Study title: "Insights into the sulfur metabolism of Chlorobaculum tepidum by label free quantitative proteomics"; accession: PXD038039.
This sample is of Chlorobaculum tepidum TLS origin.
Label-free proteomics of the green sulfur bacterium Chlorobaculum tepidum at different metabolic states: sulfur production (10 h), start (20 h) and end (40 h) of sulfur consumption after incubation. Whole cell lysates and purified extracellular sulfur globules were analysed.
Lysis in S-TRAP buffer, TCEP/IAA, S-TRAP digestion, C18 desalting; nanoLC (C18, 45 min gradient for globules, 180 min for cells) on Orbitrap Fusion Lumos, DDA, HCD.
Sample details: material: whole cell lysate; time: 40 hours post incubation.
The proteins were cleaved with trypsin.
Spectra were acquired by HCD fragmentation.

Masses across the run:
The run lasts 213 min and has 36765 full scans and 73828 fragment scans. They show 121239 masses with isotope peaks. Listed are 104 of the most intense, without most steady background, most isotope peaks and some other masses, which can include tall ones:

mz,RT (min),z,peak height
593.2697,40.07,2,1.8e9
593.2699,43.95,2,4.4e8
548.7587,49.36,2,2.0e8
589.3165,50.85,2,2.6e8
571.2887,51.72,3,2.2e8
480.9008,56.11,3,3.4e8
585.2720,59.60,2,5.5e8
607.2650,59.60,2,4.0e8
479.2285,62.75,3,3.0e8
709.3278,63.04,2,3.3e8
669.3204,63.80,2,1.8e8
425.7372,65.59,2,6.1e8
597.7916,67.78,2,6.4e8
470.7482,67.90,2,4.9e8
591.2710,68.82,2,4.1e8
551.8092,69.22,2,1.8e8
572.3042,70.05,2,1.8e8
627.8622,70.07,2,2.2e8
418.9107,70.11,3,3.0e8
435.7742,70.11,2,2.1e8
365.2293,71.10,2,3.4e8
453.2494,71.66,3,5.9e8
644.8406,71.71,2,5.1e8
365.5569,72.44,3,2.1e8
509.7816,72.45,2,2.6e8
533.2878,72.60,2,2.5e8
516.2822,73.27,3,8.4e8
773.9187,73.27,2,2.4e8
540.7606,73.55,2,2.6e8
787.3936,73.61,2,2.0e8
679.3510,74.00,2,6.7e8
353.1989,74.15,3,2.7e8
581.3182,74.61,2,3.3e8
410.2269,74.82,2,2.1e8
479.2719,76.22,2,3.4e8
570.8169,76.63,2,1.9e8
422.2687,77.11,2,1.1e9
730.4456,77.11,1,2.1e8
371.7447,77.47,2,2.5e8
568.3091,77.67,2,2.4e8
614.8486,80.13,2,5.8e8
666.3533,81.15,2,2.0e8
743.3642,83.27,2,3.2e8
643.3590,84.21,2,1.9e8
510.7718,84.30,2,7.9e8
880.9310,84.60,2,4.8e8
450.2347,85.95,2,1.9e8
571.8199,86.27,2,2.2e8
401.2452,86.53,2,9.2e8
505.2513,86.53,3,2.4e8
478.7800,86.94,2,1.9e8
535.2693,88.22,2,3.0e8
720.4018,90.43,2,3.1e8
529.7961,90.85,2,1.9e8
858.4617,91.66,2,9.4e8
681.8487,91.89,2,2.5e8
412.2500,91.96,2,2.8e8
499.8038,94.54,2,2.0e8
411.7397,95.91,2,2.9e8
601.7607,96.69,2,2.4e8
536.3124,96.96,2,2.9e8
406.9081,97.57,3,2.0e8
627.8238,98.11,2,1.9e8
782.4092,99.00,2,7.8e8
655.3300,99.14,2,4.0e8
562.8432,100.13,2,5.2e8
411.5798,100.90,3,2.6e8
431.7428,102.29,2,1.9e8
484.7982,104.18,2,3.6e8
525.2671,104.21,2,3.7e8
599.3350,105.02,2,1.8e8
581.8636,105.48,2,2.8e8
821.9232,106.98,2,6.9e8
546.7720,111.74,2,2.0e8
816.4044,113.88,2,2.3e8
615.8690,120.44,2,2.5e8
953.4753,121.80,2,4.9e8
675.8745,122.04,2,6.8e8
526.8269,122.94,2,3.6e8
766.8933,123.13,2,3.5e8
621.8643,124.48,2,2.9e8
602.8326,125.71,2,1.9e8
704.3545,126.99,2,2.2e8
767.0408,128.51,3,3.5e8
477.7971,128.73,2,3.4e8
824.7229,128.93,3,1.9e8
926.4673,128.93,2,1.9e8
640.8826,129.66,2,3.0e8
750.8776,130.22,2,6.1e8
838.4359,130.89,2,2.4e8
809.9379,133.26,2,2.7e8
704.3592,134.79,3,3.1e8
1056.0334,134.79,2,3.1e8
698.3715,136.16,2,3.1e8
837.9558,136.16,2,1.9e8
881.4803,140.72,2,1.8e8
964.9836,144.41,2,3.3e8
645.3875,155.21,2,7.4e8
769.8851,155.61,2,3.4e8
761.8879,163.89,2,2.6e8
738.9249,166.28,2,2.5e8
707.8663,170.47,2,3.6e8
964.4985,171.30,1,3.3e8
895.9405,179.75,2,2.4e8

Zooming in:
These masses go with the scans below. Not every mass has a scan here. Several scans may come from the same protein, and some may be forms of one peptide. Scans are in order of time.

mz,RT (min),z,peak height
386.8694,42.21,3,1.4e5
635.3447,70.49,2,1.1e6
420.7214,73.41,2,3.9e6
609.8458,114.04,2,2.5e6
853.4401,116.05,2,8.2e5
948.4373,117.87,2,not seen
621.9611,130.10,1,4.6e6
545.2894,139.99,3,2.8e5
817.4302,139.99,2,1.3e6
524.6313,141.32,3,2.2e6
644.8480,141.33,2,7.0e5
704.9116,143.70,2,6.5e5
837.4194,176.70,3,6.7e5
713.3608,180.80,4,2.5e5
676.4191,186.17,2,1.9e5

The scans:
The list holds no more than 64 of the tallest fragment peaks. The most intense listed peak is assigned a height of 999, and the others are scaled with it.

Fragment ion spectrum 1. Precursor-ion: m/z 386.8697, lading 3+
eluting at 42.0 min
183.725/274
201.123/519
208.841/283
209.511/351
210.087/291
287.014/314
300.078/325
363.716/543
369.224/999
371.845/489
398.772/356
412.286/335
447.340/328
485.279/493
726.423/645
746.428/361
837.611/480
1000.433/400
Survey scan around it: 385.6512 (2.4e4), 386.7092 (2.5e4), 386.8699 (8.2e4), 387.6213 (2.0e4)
Assigned peaks: {"y3 +PPR": 369.22, "y7": 726.42, "y7^2": 363.72}
Rank 1: GM(ox)DIGTAKPPR (prob. 0.60) or anything else (prob. 0.40)
From: tRNA dimethylallyltransferase (miaA, Q8KDS2), if the peptide is right

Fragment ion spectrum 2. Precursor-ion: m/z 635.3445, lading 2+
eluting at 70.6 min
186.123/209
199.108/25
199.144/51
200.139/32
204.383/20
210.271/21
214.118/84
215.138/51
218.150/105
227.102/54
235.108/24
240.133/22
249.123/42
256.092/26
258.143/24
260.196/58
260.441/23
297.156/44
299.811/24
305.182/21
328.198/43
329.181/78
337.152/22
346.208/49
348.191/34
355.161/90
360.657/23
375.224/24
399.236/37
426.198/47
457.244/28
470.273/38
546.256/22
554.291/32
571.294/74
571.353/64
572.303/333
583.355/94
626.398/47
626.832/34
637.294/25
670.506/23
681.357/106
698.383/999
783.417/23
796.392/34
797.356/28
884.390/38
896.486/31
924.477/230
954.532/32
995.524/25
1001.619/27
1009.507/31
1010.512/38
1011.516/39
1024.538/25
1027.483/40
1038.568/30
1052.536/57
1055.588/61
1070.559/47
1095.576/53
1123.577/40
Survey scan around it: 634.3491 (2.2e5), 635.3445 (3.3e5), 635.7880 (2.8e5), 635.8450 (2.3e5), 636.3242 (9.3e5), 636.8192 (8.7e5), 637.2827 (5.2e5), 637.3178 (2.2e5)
Assigned peaks: {"y2 +AK": 218.15, "y3 +Q": 346.21, "y5 +PE": 572.30, "b3 +RLE": 399.24, "b4 +A": 470.27, "b5 +L": 583.36, "b6 +D": 698.38, "b8 +PE": 924.48, "b9 +Q": 1052.54, "b10 +A": 1123.58, "y2-18": 200.14, "y3-18": 328.20, "y3-17": 329.18, "y4-18": 457.24, "y5-18": 554.29, "y10-18": 1095.58, "b6-17": 681.36, "a8": 896.49, "a9": 1024.54, "prec-17^2": 626.83, "internal PE-28": 199.11, "internal PE": 227.10, "internal PEQ-18": 337.15, "internal PEQ": 355.16, "internal PEQA": 426.20}
Rank 1: RLEALDPEQAK (prob. 0.99)
From: tRNA dimethylallyltransferase (miaA, Q8KDS2)

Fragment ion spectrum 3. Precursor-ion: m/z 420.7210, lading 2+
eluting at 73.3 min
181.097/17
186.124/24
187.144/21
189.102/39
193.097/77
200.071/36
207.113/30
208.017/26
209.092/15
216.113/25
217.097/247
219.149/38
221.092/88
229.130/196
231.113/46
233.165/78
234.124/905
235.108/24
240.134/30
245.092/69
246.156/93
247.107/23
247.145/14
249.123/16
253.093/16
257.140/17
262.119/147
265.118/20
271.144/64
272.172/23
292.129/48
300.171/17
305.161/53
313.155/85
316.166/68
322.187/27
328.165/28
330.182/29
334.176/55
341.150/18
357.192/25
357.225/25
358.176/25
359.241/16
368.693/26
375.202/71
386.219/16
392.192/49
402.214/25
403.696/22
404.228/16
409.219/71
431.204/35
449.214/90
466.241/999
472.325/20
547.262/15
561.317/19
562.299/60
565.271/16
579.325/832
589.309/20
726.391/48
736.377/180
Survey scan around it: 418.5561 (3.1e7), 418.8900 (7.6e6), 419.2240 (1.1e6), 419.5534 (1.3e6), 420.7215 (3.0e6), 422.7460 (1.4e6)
Assigned peaks: {"y2 +AR": 246.16, "y3 +Y": 409.22, "y4 +G": 466.24, "y5 +I": 579.33, "y6 +F": 726.39, "b2 +NF": 262.12, "b3 +I": 375.20, "y2-17": 229.13, "y3-17": 392.19, "y4-17": 449.21, "y5-17": 562.30, "b2-17": 245.09, "b3-18": 357.19, "b3-17": 358.18, "a2": 234.12, "internal GY-28": 193.10, "internal YA-28": 207.11, "internal GY": 221.09, "internal YA": 235.11, "internal GYA": 292.13, "internal IGY": 334.18}
Rank 1: NFIGYAR (prob. 0.99)
From: DNA polymerase III subunit delta (CT1948, Q8KB46)

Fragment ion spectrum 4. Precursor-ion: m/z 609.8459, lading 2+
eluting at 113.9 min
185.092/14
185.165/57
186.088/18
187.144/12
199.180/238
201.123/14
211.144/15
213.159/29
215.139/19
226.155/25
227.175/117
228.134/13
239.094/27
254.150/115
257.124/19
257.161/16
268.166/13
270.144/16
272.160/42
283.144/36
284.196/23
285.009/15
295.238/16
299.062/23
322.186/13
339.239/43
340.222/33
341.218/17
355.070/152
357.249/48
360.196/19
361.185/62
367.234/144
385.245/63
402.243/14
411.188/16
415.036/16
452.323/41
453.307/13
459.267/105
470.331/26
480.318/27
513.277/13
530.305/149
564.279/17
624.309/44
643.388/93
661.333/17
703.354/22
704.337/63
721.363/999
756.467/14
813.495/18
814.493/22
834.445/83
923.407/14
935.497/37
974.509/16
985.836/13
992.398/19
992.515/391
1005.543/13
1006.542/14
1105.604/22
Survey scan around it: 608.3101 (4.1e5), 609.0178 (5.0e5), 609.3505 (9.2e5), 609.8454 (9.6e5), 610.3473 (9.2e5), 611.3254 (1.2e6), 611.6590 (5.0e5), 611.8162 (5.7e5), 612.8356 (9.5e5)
Assigned peaks: {"y2 +FR": 322.19, "y6": 624.31, "y7 +P": 721.36, "y7^2": 361.19, "y8 +I": 834.45, "y9 +T": 935.50, "y10 +G": 992.52, "y11 +L": 1105.60, "b2 +LL": 227.18, "b3 +G": 284.20, "b4 +T": 385.25, "y7-18": 703.35, "y7-17": 704.34, "y10-18": 974.51, "b4-18": 367.23, "b5-18": 480.32, "a2": 199.18, "a4": 357.25, "internal TI-28": 187.14, "internal IP": 211.14, "internal TI": 215.14, "internal LGT-18": 254.15, "internal IPG": 268.17, "internal LGT": 272.16}
Rank 1: LLGTIPGSTGFR (prob. 0.99)
From: RecBCD enzyme subunit RecD (recD, Q8KDI0)
Looks chimeric with: VLM(ox)KPATPGTGLIAGGAVR (3+, m/z 609.02): b2 213.16, b3 360.20, y4 402.24, y5 459.27, y6 530.31, y7 643.39, y9 813.50

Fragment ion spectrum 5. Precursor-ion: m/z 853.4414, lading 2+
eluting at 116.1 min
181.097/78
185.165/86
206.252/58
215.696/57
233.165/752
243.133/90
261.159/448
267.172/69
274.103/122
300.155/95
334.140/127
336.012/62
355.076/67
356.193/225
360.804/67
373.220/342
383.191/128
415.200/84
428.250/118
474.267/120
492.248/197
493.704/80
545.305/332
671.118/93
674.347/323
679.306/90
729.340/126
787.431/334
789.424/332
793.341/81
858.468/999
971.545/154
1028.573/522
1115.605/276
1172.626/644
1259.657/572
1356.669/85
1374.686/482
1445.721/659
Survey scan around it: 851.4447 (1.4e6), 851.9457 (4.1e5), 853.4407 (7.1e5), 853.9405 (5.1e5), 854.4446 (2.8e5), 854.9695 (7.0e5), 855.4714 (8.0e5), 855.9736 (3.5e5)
Assigned peaks: {"y3 +PTR": 373.22, "y4 +T": 474.27, "y5 +A": 545.31, "y6 +E": 674.35, "y7 +L": 787.43, "y8 +A": 858.47, "y9 +I": 971.55, "y10 +G": 1028.57, "y11 +S": 1115.61, "y12 +G": 1172.63, "y13 +S": 1259.66, "y14 +D": 1374.69, "y15 +A": 1445.72, "b2 +LF": 261.16, "y3-17": 356.19, "y14-18": 1356.67, "a2": 233.17, "internal LE": 243.13, "internal ADS": 274.10, "internal TPT": 300.16, "internal FAD": 334.14}
Rank 1: LFADSGSGIALEATPTR (prob. 0.99)
From: RecBCD enzyme subunit RecD (recD, Q8KDI0)

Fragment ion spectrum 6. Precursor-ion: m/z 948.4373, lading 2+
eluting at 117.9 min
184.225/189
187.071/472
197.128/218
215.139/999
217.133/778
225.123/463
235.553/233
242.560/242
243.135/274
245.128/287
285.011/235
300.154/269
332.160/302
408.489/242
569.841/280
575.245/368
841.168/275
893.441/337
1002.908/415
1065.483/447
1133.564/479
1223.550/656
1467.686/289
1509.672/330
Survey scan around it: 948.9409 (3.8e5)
Assigned peaks: {"y8": 893.44, "y10 +GD": 1065.48, "y12 +SA": 1223.55, "y14 +PF": 1467.69, "b2 +EI": 243.14, "b3 +G": 300.15, "b2-18": 225.12, "a2": 215.14, "internal GE": 187.07, "internal PF-28": 217.13, "internal PF": 245.13, "internal PFS": 332.16, "internal PFSAGD": 575.25}
Rank 1: EIGEPFSAGDFAEQAAEK (prob. 0.90)
From: tRNA dimethylallyltransferase (miaA, Q8KDS2)

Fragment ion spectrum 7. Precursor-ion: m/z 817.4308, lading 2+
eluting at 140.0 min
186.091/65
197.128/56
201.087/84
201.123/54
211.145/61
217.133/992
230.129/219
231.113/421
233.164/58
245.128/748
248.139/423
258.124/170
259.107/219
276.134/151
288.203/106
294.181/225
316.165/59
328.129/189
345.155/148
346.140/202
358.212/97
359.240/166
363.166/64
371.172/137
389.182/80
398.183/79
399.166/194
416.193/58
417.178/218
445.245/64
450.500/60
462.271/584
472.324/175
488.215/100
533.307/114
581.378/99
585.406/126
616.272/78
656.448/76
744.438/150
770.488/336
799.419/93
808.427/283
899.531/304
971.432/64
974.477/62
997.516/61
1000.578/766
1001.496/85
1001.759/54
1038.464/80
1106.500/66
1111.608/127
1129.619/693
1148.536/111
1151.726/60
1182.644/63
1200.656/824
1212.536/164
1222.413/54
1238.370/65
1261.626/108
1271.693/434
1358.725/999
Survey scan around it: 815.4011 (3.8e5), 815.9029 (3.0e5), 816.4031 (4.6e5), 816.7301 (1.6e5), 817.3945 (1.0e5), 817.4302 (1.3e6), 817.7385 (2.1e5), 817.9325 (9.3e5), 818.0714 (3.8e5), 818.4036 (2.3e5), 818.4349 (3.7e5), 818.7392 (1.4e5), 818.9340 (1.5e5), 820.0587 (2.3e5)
Assigned peaks: {"y2 +LR": 288.20, "y3 +A": 359.24, "y4 +L": 472.32, "y5 +I": 585.41, "y6 +A": 656.45, "y7 +N": 770.49, "y8 +E": 899.53, "y9 +T": 1000.58, "y10 +E": 1129.62, "y11 +A": 1200.66, "y12 +A": 1271.69, "y13 +S": 1358.73, "b2 +QF": 276.13, "b3 +S": 363.17, "y10-18": 1111.61, "y11-18": 1182.64, "b2-18": 258.12, "b2-17": 259.11, "b3-18": 345.16, "b3-17": 346.14, "b4-18": 416.19, "b4-17": 417.18, "b5-17": 488.22, "b6-18": 616.27, "a2": 248.14, "prec-18^2": 808.43, "internal AE": 201.09}
Rank 1: QFSAAETENAILALR (prob. 0.99)
From: DNA polymerase III subunit delta (CT1948, Q8KB46)

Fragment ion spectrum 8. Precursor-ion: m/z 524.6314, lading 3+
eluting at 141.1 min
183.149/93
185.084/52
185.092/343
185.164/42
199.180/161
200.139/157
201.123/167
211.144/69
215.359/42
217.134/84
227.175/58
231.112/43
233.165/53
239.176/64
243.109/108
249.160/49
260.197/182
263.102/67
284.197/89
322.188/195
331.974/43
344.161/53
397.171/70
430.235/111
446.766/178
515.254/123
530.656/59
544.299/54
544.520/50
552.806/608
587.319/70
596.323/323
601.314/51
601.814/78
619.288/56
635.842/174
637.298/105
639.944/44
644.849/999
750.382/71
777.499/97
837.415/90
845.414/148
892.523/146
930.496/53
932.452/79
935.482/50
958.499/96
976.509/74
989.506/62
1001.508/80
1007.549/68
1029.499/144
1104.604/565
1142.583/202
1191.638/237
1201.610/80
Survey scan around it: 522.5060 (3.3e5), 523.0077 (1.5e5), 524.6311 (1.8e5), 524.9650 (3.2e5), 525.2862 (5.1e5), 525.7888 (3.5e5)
Assigned peaks: {"y2 +LK": 260.20, "y6": 777.50, "y7 +D": 892.52, "y7^2": 446.77, "y8 +D": 1007.55, "y9 +P": 1104.60, "y9^2": 552.81, "y10 +S": 1191.64, "y10^2": 596.32, "y11^2 +P": 644.85, "y11^3": 430.24, "b3 +GII": 284.20, "y10-18^2": 587.32, "y11-18^2": 635.84, "internal IP-28": 183.15, "internal PS": 185.09, "internal II-28": 199.18, "internal IP": 211.14, "internal II": 227.18, "internal PSPD": 397.17}
Rank 1: GIIPSPDDRFTLLK (prob. 0.99)
From: DNA polymerase III subunit delta (CT1948, Q8KB46)

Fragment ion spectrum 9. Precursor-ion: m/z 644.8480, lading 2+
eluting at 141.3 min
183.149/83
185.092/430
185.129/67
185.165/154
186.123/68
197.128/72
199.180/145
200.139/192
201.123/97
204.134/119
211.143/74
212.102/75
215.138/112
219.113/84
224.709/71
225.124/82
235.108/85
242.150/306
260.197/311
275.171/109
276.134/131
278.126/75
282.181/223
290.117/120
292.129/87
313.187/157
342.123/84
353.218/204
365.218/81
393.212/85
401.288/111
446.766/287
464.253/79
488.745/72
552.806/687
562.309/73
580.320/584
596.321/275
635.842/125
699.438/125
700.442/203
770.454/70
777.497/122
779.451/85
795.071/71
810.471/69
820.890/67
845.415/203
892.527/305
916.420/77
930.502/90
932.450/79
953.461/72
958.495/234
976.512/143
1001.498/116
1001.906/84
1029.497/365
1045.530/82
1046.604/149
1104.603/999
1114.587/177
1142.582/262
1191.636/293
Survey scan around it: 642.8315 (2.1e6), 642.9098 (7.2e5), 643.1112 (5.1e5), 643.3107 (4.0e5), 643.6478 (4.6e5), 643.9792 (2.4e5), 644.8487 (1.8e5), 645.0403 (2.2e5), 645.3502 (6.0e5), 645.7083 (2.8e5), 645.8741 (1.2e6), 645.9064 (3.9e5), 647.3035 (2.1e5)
Compared with scan 8, this peptide measures about 283.19 Da lighter. The two peak together, so the shorter may have broken off the longer in the ion source. Recurring here: scan 8's y2, y6, y7, y7^2, y9, y9^2, y10 and y10^2.
Assigned peaks: {"y2 +LK": 260.20, "y6": 777.50, "y7 +D": 892.53, "y7^2": 446.77, "y9 +PD": 1104.60, "y9^2": 552.81, "y10 +S": 1191.64, "y10^2": 596.32, "b2 +PS": 185.09, "b8": 916.42, "b9 +L": 1029.50, "b10 +L": 1142.58, "a9": 1001.50, "a10": 1114.59, "prec-18^2": 635.84, "internal TL-18": 197.13, "internal TL": 215.14}
Rank 1: PSPDDRFTLLK (prob. 0.99)
From: DNA polymerase III subunit delta (CT1948, Q8KB46)

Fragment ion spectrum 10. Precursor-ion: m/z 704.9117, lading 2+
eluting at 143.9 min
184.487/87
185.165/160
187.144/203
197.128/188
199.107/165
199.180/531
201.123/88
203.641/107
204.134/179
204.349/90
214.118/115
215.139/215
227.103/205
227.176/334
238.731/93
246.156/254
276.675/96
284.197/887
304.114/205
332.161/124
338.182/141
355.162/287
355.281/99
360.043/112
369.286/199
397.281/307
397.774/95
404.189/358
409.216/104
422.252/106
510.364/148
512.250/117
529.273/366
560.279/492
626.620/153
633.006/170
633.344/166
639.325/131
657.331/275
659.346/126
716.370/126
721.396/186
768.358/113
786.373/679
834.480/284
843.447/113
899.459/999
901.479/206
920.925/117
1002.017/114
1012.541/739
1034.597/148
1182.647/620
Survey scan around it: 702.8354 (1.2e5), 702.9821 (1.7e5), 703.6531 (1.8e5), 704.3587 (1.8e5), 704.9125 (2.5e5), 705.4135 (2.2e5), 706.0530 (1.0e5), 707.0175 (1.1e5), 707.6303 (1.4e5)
Assigned peaks: {"y2 +AR": 246.16, "y5 +PGE": 529.27, "y6 +Q": 657.33, "y7 +E": 786.37, "y8 +L": 899.46, "y9 +L": 1012.54, "y11 +GL": 1182.65, "b2 +IL": 227.18, "b3 +G": 284.20, "b4 +L": 397.28, "b5 +L": 510.36, "y5-17": 512.25, "y6-18": 639.33, "y7-18": 768.36, "a2": 199.18, "a4": 369.29, "internal EQP": 355.16}
Rank 1: ILGLLLEQPGEAR (prob. 0.99)
From: RecBCD enzyme subunit RecD (recD, Q8KDI0)

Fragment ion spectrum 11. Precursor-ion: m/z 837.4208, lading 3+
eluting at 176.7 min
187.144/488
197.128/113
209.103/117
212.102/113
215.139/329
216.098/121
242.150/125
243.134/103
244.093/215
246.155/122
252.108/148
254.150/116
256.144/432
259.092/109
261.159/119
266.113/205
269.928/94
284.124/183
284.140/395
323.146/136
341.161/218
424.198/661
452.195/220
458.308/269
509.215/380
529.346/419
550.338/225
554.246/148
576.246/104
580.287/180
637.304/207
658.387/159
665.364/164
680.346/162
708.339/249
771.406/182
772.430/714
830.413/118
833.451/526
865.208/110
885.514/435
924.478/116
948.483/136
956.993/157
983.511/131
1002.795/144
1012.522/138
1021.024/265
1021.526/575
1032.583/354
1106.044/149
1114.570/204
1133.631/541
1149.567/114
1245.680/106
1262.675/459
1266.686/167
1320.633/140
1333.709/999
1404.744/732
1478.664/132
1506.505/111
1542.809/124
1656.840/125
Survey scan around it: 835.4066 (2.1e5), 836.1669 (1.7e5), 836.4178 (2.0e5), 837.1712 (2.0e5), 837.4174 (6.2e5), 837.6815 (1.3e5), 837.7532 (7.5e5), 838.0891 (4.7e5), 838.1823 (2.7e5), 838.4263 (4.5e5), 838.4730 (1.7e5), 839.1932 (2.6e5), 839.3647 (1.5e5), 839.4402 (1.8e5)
Assigned peaks: {"y4": 458.31, "y5 +A": 529.35, "y6 +E": 658.39, "y7 +N": 772.43, "y8 +L": 885.51, "y9 +F": 1032.58, "y10 +T": 1133.63, "y11 +E": 1262.68, "y12 +A": 1333.71, "y13 +A": 1404.74, "y14^2 +H": 771.41, "y18^2": 956.99, "y20^2 +GA": 1021.02, "b3 +EGP": 284.12, "b15": 1478.66, "y18-17^2": 948.48, "y19-18^2": 983.51, "b3-18": 266.11, "b4-18": 452.20, "b5-18": 509.22, "internal HA": 209.10, "internal GAS": 216.10, "internal AGL": 242.15, "internal NE": 244.09, "internal NH": 252.11, "internal PW-28": 256.14, "internal FL": 261.16, "internal PW": 284.14, "internal NHA": 323.15, "internal GPW": 341.16, "y20^2 13C": 1021.53}
Rank 1: EGPWGASGINHAAETFLNEAGLIR (prob. 0.99)
From: RecBCD enzyme subunit RecD (recD, Q8KDI0)

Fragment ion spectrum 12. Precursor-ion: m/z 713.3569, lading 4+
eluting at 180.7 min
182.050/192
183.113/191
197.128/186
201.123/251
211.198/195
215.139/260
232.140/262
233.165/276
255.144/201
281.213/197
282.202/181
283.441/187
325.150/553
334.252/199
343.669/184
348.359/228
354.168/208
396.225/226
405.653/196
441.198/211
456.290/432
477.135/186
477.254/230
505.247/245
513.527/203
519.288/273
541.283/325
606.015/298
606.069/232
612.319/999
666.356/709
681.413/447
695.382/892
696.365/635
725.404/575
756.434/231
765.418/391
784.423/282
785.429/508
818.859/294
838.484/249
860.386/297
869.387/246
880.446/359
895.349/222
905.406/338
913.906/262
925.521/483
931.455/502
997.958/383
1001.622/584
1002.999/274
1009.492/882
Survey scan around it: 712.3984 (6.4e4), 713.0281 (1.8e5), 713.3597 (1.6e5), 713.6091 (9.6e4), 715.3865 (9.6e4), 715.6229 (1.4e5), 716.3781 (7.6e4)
Assigned peaks: {"y4": 541.28, "y5 +A": 612.32, "y6 +I": 725.40, "y7 +L": 838.48, "y8 +S": 925.52, "b15^2": 913.91, "b13-18^2": 818.86, "b14-18^2": 869.39, "b17-18^2": 997.96, "a2": 215.14}
Rank 1: ELFEHFEELHDLDTAVSLIAQHTR (prob. 0.90)
From: tRNA dimethylallyltransferase (miaA, Q8KDS2)

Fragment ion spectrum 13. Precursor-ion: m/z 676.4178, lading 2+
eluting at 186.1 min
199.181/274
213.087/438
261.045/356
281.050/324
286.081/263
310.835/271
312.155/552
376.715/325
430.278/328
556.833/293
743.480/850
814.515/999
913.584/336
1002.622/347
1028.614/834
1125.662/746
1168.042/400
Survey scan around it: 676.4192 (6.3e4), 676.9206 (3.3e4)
Assigned peaks: {"y4": 430.28, "y7 +SLI": 743.48, "y8 +A": 814.52, "y9 +V": 913.58, "y10 +D": 1028.61, "y11 +P": 1125.66, "a2": 199.18, "internal PD": 213.09, "internal PDV": 312.16}
Rank 1: LLPDVASLIAALR (prob. 0.99)
From: RecBCD enzyme subunit RecD (recD, Q8KDI0)

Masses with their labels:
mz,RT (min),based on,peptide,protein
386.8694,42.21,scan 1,GM(ox)DIGTAKPPR (uncertain),"miaA, if the peptide is right"
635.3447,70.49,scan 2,RLEALDPEQAK,miaA
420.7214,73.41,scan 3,NFIGYAR,DNA polymerase III subunit delta (Q8KB46)
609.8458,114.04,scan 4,LLGTIPGSTGFR,recD
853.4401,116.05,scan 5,LFADSGSGIALEATPTR,recD
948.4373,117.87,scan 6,EIGEPFSAGDFAEQAAEK,miaA
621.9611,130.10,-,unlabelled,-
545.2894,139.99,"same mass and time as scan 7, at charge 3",QFSAAETENAILALR,DNA polymerase III subunit delta (Q8KB46)
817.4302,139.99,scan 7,QFSAAETENAILALR,DNA polymerase III subunit delta (Q8KB46)
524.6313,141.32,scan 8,GIIPSPDDRFTLLK,DNA polymerase III subunit delta (Q8KB46)
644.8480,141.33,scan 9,PSPDDRFTLLK,DNA polymerase III subunit delta (Q8KB46)
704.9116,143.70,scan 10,ILGLLLEQPGEAR,recD
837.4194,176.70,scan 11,EGPWGASGINHAAETFLNEAGLIR,recD
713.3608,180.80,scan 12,ELFEHFEELHDLDTAVSLIAQHTR,miaA
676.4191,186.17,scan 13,LLPDVASLIAALR,recD

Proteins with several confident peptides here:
- Scans 2, 6 and 12: 3 peptides of tRNA dimethylallyltransferase (miaA, Q8KDS2). These scans cover residues 68-85, 142-152 and 250-273 of its 329 residues. Scan 1 may belong here too.
- Scans 3, 7, 8 and 9: 4 peptides of DNA polymerase III subunit delta (CT1948, Q8KB46). These scans cover residues 297-318 and 326-339 of its 346 residues.
- Scans 4, 5, 10, 11 and 13: 5 peptides of RecBCD enzyme subunit RecD (recD, Q8KDI0). These scans cover residues 67-79, 181-193, 240-251, 358-374 and 416-439 of its 577 residues.